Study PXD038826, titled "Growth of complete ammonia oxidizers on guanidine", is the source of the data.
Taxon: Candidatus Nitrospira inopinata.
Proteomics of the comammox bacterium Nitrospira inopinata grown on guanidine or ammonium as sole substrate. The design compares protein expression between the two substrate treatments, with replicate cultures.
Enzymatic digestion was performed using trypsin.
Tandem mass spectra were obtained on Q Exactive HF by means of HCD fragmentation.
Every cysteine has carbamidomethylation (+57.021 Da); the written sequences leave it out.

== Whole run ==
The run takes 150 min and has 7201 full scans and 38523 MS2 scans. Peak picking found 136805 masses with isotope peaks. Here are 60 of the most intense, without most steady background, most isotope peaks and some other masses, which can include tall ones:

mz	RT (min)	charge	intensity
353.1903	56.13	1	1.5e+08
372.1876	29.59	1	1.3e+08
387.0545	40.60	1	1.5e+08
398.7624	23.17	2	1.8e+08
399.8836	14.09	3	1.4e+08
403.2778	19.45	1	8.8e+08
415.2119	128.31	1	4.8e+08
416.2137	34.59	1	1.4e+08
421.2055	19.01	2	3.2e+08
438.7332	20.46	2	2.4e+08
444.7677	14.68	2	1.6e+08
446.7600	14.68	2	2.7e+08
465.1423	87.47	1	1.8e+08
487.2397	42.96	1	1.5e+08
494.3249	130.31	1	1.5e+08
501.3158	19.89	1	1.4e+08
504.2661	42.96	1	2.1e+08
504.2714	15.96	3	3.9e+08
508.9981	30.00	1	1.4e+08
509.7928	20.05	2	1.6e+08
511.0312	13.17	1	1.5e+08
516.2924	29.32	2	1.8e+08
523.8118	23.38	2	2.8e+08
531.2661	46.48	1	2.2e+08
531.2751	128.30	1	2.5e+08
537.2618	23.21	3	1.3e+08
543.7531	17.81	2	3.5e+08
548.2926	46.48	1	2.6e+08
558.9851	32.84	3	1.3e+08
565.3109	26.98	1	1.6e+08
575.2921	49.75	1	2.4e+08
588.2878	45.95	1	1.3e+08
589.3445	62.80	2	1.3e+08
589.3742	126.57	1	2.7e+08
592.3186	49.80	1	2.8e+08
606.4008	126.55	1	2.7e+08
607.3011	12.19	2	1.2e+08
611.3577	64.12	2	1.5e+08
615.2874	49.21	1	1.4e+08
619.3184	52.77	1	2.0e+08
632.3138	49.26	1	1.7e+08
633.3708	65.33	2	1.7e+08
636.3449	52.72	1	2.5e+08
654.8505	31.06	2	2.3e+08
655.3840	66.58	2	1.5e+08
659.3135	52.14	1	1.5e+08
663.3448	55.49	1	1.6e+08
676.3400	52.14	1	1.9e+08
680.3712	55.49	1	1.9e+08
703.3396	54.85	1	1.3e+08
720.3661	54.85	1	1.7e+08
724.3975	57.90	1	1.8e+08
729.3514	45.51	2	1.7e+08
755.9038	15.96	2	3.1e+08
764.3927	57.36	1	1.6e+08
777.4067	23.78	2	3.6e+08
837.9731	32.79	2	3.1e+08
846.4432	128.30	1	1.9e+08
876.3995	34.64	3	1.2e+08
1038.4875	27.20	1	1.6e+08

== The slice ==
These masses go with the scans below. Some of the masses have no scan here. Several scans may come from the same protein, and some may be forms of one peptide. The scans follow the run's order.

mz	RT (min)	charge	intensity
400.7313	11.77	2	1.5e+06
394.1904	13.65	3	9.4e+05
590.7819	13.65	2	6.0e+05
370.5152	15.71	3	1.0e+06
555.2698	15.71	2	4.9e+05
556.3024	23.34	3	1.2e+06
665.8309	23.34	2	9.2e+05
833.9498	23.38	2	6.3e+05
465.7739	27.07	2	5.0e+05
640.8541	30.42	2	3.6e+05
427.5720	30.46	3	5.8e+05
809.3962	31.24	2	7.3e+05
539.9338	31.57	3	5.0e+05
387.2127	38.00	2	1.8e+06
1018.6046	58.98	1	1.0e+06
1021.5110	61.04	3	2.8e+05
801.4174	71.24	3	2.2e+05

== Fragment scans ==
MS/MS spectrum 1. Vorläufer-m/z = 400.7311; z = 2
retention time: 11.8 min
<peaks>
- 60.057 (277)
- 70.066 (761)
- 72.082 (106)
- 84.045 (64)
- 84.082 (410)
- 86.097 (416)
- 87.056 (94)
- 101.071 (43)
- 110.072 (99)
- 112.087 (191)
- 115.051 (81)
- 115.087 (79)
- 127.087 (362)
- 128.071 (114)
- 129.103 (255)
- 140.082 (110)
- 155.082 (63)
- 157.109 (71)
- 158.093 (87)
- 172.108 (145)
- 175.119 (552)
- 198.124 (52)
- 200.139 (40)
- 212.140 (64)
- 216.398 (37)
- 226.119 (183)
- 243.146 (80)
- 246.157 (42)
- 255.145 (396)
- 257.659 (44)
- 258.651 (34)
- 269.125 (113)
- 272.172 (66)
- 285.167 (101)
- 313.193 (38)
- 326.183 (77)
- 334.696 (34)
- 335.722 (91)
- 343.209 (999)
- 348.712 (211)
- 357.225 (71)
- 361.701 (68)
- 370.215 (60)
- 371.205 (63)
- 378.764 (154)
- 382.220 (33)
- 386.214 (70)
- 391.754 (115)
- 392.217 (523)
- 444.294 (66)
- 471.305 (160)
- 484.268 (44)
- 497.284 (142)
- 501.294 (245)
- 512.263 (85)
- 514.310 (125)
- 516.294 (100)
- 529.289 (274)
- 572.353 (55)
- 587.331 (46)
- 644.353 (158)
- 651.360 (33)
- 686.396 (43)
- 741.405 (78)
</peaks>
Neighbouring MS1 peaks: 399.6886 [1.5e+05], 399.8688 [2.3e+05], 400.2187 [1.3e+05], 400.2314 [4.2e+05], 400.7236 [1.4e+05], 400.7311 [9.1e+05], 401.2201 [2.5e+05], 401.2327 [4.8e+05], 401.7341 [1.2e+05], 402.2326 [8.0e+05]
Best candidate: RGAPFPR (firm, 99%)
Source protein: Virulence plasmid A protein (NITINOP_2119, A0A0S4KRL0, Candidatus Nitrospira)
Fragment ions:
- 70.066: imm(P)
- 175.119: y1
- 392.217: prec-NH3++
- 255.145: y2-NH3
- 529.289: b5
- 501.294: a5
- 112.087: imm(R-NH3)
- 226.119: int. GAP
- 644.353: y6
- 285.167: b3
- 516.294: y4
- 158.093: y1-NH3
- 512.263: b5-NH3
- 157.109: y1-H2O
- 272.172: y2
- 587.331: y5
- 258.651: y4++
- 382.220: b4

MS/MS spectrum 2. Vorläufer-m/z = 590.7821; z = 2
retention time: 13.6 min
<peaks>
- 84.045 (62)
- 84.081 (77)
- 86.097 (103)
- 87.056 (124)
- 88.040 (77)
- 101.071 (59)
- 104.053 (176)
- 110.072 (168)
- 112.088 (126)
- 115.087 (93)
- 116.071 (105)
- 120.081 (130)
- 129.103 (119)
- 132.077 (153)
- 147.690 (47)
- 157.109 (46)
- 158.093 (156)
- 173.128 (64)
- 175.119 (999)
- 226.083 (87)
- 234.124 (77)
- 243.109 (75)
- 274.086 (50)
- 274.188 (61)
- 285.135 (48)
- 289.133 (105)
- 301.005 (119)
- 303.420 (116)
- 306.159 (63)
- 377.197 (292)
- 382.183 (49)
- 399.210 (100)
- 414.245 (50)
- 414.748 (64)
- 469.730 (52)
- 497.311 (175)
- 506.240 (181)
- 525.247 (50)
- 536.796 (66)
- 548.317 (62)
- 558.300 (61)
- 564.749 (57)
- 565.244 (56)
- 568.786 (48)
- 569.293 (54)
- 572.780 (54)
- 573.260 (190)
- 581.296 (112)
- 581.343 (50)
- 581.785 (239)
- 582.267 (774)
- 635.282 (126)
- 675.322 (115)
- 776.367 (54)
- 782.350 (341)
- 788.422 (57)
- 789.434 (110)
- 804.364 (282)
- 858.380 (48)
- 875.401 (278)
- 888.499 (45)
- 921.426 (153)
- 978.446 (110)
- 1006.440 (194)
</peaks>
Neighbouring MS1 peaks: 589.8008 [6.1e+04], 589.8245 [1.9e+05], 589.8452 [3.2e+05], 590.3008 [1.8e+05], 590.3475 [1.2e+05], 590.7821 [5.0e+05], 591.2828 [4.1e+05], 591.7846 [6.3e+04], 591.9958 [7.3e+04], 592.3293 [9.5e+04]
Best candidate: NQRFEEAMR (firm, 99%)
Source protein: Virulence plasmid A protein (NITINOP_2119, A0A0S4KRL0, Candidatus Nitrospira)
Fragment ions:
- 175.119: y1
- 582.267: prec-NH3++
- 782.350: y6
- 377.197: y3
- 804.364: b6
- 875.401: b7
- 1006.440: b8
- 506.240: y4
- 104.053: imm(M)
- 158.093: y1-NH3
- 921.426: y7-NH3
- 120.081: imm(F)
- 635.282: y5
- 112.088: imm(R-NH3)
- 87.056: a1
- 675.322: b5
- 978.446: a8
- 289.133: y2-NH3
- 399.210: b3
- 226.083: b2-NH3
- 243.109: b2
- 306.159: y2
- 84.045: imm(E-H2O)
- 101.071: imm(Q)
- 776.367: a6
- 469.730: y7++
- 525.247: y8-NH3++
- 382.183: b3-NH3
- 858.380: b7-NH3
- 157.109: y1-H2O

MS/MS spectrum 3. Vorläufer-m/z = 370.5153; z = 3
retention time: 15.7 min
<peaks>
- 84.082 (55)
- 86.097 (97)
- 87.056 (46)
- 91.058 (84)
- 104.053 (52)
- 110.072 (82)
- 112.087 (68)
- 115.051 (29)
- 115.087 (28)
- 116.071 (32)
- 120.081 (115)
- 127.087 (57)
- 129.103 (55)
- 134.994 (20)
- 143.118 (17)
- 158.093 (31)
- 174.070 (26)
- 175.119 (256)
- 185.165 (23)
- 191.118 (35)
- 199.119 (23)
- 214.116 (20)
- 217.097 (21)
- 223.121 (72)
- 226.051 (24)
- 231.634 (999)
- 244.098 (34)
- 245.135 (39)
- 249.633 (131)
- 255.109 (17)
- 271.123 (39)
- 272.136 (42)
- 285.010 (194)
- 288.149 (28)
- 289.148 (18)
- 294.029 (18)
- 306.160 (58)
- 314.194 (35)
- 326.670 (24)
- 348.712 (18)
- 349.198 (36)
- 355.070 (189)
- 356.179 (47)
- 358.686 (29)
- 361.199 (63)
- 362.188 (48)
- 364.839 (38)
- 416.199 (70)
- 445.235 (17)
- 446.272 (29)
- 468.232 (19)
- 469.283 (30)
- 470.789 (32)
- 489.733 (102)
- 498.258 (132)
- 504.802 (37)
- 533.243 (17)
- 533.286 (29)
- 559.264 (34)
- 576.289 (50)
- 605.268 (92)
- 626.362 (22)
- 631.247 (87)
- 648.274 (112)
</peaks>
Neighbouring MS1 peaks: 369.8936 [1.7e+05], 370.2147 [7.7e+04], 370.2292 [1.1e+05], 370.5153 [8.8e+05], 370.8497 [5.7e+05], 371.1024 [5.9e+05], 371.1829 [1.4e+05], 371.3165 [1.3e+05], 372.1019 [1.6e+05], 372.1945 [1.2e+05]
Best candidate: (+43.01)-AFDRDMRR (good, 90%)
Source protein: Virulence plasmid A protein (NITINOP_2119, A0A0S4KRL0, Candidatus Nitrospira)
Fragment ions:
- 231.634: y3++
- 175.119: y1
- 120.081: imm(F)
- 648.274: b5
- 489.733: y7-NH3++
- 631.247: b5-NH3
- 223.121: y3-NH3++
- 416.199: y6-NH3++
- 112.087: imm(R-NH3)
- 104.053: imm(M)
- 87.056: a1
- 272.136: int. DR
- 245.135: y5+++
- 364.839: prec-NH3+++
- 314.194: y2-NH3
- 158.093: y1-NH3
- 358.686: y5-NH3++
- 115.051: b1
- 288.149: int. MR
- 289.148: y4++
- 445.235: y3-NH3
- 533.243: b4

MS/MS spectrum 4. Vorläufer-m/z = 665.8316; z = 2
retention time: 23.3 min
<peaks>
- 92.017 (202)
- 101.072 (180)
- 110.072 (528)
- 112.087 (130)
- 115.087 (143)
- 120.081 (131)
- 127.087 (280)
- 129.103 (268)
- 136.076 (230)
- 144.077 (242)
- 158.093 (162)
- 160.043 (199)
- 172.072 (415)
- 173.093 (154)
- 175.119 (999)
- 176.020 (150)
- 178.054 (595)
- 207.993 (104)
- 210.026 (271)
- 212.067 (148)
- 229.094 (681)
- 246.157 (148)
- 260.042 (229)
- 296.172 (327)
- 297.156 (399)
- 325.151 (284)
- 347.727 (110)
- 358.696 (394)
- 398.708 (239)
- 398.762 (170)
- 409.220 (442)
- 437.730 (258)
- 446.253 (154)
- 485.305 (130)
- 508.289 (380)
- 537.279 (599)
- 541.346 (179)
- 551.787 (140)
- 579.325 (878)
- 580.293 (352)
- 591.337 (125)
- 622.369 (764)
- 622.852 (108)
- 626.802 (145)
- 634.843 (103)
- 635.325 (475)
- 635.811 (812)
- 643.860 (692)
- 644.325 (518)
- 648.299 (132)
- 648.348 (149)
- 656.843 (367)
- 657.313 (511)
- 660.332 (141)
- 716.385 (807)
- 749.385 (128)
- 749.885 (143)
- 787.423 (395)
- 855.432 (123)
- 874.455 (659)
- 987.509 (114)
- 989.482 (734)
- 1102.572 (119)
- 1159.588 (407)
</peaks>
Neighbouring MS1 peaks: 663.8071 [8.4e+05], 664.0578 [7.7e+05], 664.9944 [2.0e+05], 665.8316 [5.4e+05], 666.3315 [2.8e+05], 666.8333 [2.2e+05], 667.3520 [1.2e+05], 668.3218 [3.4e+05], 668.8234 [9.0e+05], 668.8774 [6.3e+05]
Best candidate: (+43.01)-QGLDSAHAVYAR (good, 85%) / none of these (speculative, 15%)
Source protein: Virulence plasmid A protein (NITINOP_2119, A0A0S4KRL0, Candidatus Nitrospira)
Fragment ions:
- 175.119: y1
- 579.325: y5
- 716.385: y6
- 989.482: y9
- 229.094: b2
- 874.455: y8
- 110.072: imm(H)
- 657.313: prec-NH3++
- 409.220: y3
- 172.072: b1
- 1159.588: y11
- 787.423: y7
- 358.696: y6++
- 508.289: y4
- 580.293: y11++
- 325.151: b3-NH3
- 437.730: y8++
- 144.077: a1
- 136.076: imm(Y)
- 101.072: imm(Q)
- 158.093: y1-NH3
- 212.067: b2-NH3
- 246.157: y2
- 551.787: y10++
- 112.087: imm(R-NH3)
- 1102.572: y10

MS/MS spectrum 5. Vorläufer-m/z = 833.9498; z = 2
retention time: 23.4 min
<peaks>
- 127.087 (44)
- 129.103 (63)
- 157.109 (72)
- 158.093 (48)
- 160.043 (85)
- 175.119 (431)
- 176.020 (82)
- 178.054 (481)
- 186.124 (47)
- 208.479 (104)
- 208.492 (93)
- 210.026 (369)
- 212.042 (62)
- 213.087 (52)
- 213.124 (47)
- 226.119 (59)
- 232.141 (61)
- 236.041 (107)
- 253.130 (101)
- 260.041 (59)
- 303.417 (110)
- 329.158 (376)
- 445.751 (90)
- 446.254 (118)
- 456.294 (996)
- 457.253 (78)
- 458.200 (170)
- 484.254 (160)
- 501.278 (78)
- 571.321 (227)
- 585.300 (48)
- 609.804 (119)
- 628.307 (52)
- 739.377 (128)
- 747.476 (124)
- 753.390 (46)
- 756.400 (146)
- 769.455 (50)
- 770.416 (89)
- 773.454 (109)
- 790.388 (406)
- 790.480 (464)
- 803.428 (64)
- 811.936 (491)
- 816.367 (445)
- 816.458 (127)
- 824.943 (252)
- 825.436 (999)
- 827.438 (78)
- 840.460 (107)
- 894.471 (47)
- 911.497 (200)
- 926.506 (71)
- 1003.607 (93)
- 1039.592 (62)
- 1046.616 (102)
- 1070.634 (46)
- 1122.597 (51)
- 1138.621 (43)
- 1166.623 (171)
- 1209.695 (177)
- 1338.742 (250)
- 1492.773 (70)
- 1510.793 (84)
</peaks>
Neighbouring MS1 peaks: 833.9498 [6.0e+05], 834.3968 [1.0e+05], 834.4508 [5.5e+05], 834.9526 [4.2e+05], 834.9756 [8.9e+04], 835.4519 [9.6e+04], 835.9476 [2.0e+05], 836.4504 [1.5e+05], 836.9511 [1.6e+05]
Best candidate: RGDEGLIVAPGTPQTR (firm, 99%)
Source protein: Virulence plasmid A protein (NITINOP_2119, A0A0S4KRL0, Candidatus Nitrospira)
Fragment ions:
- 825.436: prec-NH3++
- 175.119: y1
- 329.158: b3
- 824.943: prec-H2O++
- 1338.742: y13
- 911.497: b9
- 1209.695: y12
- 1166.623: b12
- 458.200: b4
- 484.254: y4-NH3
- 756.400: y7
- 739.377: y7-NH3
- 840.460: b8
- 1510.793: y15
- 827.438: y8
- 501.278: y4
- 157.109: y1-H2O
- 926.506: y9
- 1492.773: b15
- 1039.592: y10
- 226.119: int. APG
- 628.307: b6
- 585.300: y5-NH3
- 158.093: y1-NH3
- 894.471: b9-NH3
- 1138.621: a12

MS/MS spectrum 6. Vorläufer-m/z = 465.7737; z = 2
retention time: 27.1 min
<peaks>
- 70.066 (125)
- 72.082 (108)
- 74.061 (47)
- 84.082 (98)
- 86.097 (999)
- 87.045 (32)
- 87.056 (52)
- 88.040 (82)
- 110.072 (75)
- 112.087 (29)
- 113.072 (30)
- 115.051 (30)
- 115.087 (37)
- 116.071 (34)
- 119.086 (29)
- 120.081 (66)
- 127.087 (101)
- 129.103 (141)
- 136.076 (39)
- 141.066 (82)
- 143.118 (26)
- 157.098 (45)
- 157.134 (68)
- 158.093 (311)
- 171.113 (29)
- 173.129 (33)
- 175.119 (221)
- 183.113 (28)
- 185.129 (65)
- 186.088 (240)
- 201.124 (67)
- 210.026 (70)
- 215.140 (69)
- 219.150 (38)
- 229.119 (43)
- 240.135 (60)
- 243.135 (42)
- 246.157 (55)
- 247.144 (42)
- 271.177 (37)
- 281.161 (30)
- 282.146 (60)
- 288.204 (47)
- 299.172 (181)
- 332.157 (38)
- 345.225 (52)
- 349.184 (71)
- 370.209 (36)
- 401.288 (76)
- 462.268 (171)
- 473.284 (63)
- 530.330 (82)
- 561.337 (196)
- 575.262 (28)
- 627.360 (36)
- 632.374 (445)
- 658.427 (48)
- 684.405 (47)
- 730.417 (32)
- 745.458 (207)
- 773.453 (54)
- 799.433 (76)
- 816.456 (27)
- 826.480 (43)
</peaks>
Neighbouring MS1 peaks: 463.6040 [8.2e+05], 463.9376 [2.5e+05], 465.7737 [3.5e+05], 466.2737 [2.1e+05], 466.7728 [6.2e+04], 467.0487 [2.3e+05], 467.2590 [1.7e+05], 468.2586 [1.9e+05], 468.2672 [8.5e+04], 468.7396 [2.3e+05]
Best candidate: NALAVLSSR (firm, 99%)
Source protein: Virulence plasmid A protein (NITINOP_2119, A0A0S4KRL0, Candidatus Nitrospira)
Fragment ions:
- 86.097: imm(L/I)
- 632.374: y6
- 158.093: a2
- 186.088: b2
- 175.119: y1
- 745.458: y7
- 561.337: y5
- 299.172: b3
- 462.268: y4
- 72.082: imm(V)
- 349.184: y3
- 157.134: int. AL-CO
- 201.124: int. LS
- 185.129: int. AL
- 282.146: b3-NH3
- 87.056: a1
- 332.157: y3-NH3
- 271.177: a3
- 370.209: b4
- 173.129: int. LS-CO
- 281.161: b3-H2O
- 112.087: imm(R-NH3)
- 171.113: int. AV
- 183.113: int. LS-H2O
- 143.118: int. AV-CO

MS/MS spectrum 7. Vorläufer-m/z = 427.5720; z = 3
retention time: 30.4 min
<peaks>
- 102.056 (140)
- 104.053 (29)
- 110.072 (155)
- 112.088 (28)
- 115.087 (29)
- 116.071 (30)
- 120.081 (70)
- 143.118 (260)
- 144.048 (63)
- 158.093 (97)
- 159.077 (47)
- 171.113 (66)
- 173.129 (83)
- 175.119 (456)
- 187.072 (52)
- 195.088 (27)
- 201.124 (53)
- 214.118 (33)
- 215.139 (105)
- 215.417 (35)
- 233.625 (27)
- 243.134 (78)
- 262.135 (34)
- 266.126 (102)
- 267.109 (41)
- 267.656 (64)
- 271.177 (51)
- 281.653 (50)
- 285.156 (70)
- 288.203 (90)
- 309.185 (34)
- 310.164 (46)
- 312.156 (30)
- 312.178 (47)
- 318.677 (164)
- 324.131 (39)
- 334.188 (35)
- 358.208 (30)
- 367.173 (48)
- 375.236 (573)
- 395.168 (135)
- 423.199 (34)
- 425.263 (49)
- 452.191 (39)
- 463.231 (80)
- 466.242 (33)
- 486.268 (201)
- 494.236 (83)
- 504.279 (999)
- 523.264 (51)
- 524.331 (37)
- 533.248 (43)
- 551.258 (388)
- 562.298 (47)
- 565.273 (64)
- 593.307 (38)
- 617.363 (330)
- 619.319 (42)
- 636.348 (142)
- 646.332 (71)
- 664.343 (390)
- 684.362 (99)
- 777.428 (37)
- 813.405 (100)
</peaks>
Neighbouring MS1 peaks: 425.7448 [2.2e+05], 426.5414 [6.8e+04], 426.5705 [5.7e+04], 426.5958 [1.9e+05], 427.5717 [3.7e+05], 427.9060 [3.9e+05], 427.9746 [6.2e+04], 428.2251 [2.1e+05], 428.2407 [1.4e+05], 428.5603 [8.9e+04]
Best candidate: AGHEVGLLESLR (firm, 99%)
Source protein: Virulence plasmid A protein (NITINOP_2119, A0A0S4KRL0, Candidatus Nitrospira)
Fragment ions:
- 504.279: y4
- 375.236: y3
- 175.119: y1
- 664.343: b7
- 551.258: b6
- 617.363: y5
- 143.118: int. GL-CO
- 486.268: y4-H2O
- 110.072: imm(H)
- 636.348: a7
- 102.056: imm(E)
- 395.168: b4
- 215.139: int. LE-CO
- 266.126: b3
- 158.093: y1-NH3
- 288.203: y2
- 173.129: int. SL-CO
- 494.236: b5
- 243.134: int. LE
- 646.332: b7-H2O
- 171.113: int. GL
- 201.124: int. SL
- 271.177: y2-NH3
- 523.264: a6
- 367.173: a4
- 533.248: b6-H2O
- 267.109: int. HE
- 324.131: int. GHE
- 777.428: b8
- 309.185: y5++
- 423.199: int. GHEV
- 466.242: a5
- 358.208: y3-NH3
- 112.088: imm(R-NH3)
- 195.088: int. GH

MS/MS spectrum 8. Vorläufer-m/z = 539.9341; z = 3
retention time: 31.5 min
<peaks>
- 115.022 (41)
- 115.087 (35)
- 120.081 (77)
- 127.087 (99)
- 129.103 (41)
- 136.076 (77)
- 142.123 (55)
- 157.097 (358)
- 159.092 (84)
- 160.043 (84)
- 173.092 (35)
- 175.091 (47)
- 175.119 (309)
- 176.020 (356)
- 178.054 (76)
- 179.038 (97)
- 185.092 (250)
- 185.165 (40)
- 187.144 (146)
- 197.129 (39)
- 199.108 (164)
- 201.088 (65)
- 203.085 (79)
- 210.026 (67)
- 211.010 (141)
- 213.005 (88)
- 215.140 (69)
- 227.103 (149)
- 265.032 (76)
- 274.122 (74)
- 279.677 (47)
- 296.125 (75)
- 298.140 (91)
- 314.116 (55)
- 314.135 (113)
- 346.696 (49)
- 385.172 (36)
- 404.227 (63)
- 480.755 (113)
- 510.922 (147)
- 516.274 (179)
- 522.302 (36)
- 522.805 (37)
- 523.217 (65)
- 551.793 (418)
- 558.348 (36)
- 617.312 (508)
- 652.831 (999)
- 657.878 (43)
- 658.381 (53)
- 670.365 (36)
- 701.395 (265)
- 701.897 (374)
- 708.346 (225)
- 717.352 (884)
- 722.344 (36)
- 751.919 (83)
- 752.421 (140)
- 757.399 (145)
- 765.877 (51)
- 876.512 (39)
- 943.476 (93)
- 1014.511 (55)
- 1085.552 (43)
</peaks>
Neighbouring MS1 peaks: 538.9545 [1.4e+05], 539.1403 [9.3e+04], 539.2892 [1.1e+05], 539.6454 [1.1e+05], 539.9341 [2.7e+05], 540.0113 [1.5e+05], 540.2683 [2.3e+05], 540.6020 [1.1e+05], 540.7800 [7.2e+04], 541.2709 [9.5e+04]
Best candidate: SPEAMAAWSENLRR (firm, 99%)
Source protein: Pantothenate synthetase (panC, A0A0S4KSB8, Candidatus Nitrospira)
Fragment ions:
- 652.831: y11++
- 717.352: y12++
- 617.312: y10++
- 551.793: y9++
- 157.097: a2
- 175.119: y1
- 185.092: b2
- 708.346: y12-H2O++
- 516.274: y8++
- 199.108: int. PE-CO
- 227.103: int. PE
- 510.922: y13+++
- 757.399: y6-NH3
- 480.755: y7++
- 314.135: b3
- 943.476: y7-NH3
- 298.140: int. PEA
- 159.092: imm(W)
- 203.085: int. AM
- 296.125: b3-H2O
- 274.122: int. AMA
- 201.088: int. EA
- 1014.511: y8-NH3
- 765.877: y13++
- 279.677: y4++
- 175.091: int. AM-CO
- 1085.552: y9-NH3
- 722.344: b13++
- 670.365: y5-NH3
- 558.348: y4
- 385.172: b4
- 173.092: int. EA-CO

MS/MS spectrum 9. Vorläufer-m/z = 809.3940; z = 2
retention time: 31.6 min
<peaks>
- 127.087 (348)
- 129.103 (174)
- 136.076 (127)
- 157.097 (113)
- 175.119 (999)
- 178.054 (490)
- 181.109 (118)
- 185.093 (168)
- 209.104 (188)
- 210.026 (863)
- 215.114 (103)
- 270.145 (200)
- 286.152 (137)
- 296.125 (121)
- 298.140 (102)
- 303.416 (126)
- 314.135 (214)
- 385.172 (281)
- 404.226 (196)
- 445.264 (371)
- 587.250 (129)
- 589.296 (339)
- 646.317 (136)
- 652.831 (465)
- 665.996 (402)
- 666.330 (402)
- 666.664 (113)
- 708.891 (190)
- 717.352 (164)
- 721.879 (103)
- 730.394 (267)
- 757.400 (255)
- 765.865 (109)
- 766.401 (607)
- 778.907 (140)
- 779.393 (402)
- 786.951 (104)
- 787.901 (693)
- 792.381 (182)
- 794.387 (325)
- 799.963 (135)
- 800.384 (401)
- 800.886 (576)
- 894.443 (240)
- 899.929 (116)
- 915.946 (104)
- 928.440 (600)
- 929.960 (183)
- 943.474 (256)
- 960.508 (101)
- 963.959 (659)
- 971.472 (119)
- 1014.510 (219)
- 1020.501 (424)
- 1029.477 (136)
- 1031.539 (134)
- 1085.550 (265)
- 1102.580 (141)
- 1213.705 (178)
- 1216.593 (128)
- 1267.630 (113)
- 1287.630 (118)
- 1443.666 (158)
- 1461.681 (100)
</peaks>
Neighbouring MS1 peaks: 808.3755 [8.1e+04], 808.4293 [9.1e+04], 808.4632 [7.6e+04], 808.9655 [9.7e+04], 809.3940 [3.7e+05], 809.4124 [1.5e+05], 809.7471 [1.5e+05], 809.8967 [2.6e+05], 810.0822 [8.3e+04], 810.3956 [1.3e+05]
The same neutral mass as scan 8, in a different charge state and at about the same time. The peaks in common include scan 8's b2, b3, b4, y1, y11++ and y12++.
Best candidate: SPEAMAAWSENLRR (firm, 99%)
Source protein: Pantothenate synthetase (panC, A0A0S4KSB8, Candidatus Nitrospira)
Fragment ions:
- 175.119: y1
- 800.886: prec-NH3++
- 652.831: y11++
- 800.384: prec-H2O++
- 385.172: b4
- 1085.550: y9-NH3
- 943.474: y7-NH3
- 757.400: y6-NH3
- 1014.510: y8-NH3
- 314.135: b3
- 185.093: b2
- 717.352: y12++
- 1443.666: b13
- 1102.580: y9
- 1031.539: y8
- 587.250: b6
- 1216.593: y10-NH3
- 296.125: b3-H2O
- 1287.630: y11-NH3
- 157.097: a2
- 298.140: int. PEA
- 960.508: y7

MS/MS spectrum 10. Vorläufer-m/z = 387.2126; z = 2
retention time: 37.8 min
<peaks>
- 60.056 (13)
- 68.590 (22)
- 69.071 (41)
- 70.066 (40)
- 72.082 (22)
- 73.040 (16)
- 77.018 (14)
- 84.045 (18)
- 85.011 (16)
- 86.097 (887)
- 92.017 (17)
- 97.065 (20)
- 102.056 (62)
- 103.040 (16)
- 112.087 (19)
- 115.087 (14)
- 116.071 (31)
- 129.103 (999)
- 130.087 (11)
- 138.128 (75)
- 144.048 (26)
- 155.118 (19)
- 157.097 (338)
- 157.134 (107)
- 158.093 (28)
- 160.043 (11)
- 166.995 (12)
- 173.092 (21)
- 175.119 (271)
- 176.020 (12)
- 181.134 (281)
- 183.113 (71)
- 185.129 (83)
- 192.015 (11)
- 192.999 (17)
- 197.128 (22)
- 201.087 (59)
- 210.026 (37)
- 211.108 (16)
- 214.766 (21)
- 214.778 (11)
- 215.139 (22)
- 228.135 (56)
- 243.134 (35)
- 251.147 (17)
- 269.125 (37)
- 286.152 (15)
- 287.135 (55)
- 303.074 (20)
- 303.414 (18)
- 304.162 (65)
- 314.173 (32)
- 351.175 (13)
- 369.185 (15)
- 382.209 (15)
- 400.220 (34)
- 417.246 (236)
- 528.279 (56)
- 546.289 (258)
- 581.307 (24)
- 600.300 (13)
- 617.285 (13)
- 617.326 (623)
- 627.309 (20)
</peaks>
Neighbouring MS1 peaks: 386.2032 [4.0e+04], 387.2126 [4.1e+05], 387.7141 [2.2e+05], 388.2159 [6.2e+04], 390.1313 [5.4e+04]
Best candidate: GVAEELR (tentative, 55%) / GVAELER (tentative, 40%)
The order of two neighbouring residues is in doubt.
Source protein: Virulence plasmid A protein (NITINOP_2119, A0A0S4KRL0, Candidatus Nitrospira), if the peptide is right
Fragment ions (top candidate):
- 129.103: a2
- 86.097: imm(L/I)
- 617.326: y5
- 157.097: b2
- 175.119: y1
- 546.289: y4
- 417.246: y3
- 102.056: imm(E)
- 201.087: int. AE
- 228.135: b3
- 528.279: y4-H2O
- 243.134: int. EL
- 400.220: y3-NH3
- 158.093: y1-NH3
- 72.082: imm(V)
- 215.139: int. EL-CO
- 173.092: int. AE-CO
- 112.087: imm(R-NH3)
- 84.045: imm(E-H2O)
- 600.300: y5-NH3

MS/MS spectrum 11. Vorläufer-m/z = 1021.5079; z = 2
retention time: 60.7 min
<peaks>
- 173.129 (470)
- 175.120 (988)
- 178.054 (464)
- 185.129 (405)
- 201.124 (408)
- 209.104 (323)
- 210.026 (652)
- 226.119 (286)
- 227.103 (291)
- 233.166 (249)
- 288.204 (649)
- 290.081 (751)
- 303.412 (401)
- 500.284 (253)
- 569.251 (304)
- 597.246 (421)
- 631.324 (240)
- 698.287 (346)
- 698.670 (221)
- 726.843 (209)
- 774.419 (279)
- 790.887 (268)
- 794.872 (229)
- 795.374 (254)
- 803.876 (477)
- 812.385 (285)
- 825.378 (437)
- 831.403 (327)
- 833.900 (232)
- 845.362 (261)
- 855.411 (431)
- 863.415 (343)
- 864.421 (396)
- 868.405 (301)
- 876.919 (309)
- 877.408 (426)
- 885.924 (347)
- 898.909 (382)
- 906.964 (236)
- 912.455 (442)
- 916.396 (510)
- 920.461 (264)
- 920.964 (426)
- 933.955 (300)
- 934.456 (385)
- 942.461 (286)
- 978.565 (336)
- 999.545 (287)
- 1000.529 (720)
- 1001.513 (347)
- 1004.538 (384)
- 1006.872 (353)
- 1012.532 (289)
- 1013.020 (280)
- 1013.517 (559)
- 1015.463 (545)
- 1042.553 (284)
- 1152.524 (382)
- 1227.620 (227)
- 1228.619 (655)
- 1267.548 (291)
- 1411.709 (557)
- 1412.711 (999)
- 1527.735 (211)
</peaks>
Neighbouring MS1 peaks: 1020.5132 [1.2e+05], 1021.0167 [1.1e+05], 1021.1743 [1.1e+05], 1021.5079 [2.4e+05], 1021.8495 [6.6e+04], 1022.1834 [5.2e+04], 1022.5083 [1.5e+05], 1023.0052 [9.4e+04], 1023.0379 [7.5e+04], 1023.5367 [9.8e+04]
Best candidate: LAVTEDPSPWIAEMPDLR with an M+2 precursor (good, 85%) / none of these (speculative, 15%)
Source protein: Virulence plasmid A protein (NITINOP_2119, A0A0S4KRL0, Candidatus Nitrospira)
Fragment ions:
- 1412.711: y12 isotope
- 175.120: y1
- 1228.619: y10 isotope
- 288.204: y2
- 1411.709: y12
- 185.129: b2
- 831.403: y7
- 500.284: y4
- 631.324: y5
- 1227.620: y10

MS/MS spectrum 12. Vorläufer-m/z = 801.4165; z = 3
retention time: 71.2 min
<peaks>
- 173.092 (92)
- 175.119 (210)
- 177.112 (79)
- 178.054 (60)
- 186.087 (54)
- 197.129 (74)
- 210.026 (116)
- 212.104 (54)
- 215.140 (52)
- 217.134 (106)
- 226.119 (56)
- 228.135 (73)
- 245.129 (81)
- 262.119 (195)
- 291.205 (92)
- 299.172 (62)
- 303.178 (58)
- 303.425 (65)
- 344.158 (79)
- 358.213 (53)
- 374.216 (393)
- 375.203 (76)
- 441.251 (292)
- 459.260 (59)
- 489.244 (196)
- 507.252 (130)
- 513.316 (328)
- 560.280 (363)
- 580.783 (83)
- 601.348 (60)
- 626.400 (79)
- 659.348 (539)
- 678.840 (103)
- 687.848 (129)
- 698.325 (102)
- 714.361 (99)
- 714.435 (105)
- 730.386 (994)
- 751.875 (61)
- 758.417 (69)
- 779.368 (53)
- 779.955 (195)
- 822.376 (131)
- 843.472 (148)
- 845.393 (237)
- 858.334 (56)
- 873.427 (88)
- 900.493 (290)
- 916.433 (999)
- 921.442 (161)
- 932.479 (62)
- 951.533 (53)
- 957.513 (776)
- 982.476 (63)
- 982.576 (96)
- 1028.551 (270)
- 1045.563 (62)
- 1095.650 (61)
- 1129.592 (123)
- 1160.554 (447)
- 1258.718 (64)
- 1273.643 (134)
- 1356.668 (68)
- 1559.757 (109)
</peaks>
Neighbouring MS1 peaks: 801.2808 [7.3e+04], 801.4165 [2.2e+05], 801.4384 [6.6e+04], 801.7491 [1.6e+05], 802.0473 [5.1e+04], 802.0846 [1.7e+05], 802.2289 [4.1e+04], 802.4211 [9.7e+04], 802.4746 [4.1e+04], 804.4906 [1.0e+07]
Best candidate: (+43.01)-AFIGEHFAPFLTAGGIAVADAQR (fair, 75%) / none of these (speculative, 25%)
Source protein: Virulence plasmid A protein (NITINOP_2119, A0A0S4KRL0, Candidatus Nitrospira), if the peptide is right
Fragment ions:
- 916.433: b8
- 730.386: y7
- 957.513: y10
- 659.348: y6
- 1160.554: b10
- 374.216: y3
- 560.280: y5
- 900.493: y9
- 1028.551: y11
- 845.393: b7
- 175.119: y1
- 489.244: y4
- 262.119: b2
- 843.472: y8
- 1273.643: b11
- 507.252: b9++
- 687.848: b12++
- 1129.592: y12
- 1559.757: b15
- 217.134: int. PF-CO
- 678.840: b12-H2O++
- 698.325: b6
- 714.361: b13-H2O++
- 173.092: int. TA
- 580.783: b10++
- 245.129: int. PF
- 375.203: b3
- 197.129: int. LT-H2O
- 228.135: int. GGI
- 1356.668: b12-H2O
- 299.172: int. AGGI
- 751.875: b14++
- 459.260: int. PFLT
- 303.178: y2
- 186.087: int. AGG
- 358.213: int. PFL
- 215.140: int. LT

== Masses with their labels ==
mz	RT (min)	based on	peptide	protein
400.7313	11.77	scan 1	RGAPFPR	Virulence plasmid A protein (A0A0S4KRL0)
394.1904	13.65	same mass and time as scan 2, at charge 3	NQRFEEAMR	Virulence plasmid A protein (A0A0S4KRL0)
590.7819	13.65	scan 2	NQRFEEAMR	Virulence plasmid A protein (A0A0S4KRL0)
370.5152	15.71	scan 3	(+43.01)-AFDRDMRR	Virulence plasmid A protein (A0A0S4KRL0)
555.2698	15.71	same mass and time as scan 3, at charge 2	(+43.01)-AFDRDMRR	Virulence plasmid A protein (A0A0S4KRL0)
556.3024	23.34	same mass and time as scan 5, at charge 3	RGDEGLIVAPGTPQTR	Virulence plasmid A protein (A0A0S4KRL0)
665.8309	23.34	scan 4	(+43.01)-QGLDSAHAVYAR	Virulence plasmid A protein (A0A0S4KRL0)
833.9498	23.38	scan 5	RGDEGLIVAPGTPQTR	Virulence plasmid A protein (A0A0S4KRL0)
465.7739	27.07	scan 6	NALAVLSSR	Virulence plasmid A protein (A0A0S4KRL0)
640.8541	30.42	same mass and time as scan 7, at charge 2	AGHEVGLLESLR	Virulence plasmid A protein (A0A0S4KRL0)
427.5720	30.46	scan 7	AGHEVGLLESLR	Virulence plasmid A protein (A0A0S4KRL0)
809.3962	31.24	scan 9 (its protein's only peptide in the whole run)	SPEAMAAWSENLRR	panC (rests on one peptide)
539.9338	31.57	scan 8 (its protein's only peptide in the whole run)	SPEAMAAWSENLRR	panC (rests on one peptide)
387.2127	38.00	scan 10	GVAEELR (uncertain)	Virulence plasmid A protein (A0A0S4KRL0), if the peptide is right
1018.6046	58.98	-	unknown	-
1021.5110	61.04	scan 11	LAVTEDPSPWIAEMPDLR with an M+2 precursor	Virulence plasmid A protein (A0A0S4KRL0)
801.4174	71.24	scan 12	(+43.01)-AFIGEHFAPFLTAGGIAVADAQR (uncertain)	Virulence plasmid A protein (A0A0S4KRL0), if the peptide is right

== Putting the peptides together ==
- Scans 1, 2, 3, 4, 5, 6, 7 and 11: 8 peptides of Virulence plasmid A protein (NITINOP_2119, A0A0S4KRL0, Candidatus Nitrospira). These scans cover residues 133-140, 561-572, 621-638, 680-688, 791-806, 1944-1950, 2159-2167 and 2476-2487 of its 3074 residues. Scans 10 and 12 may belong here too.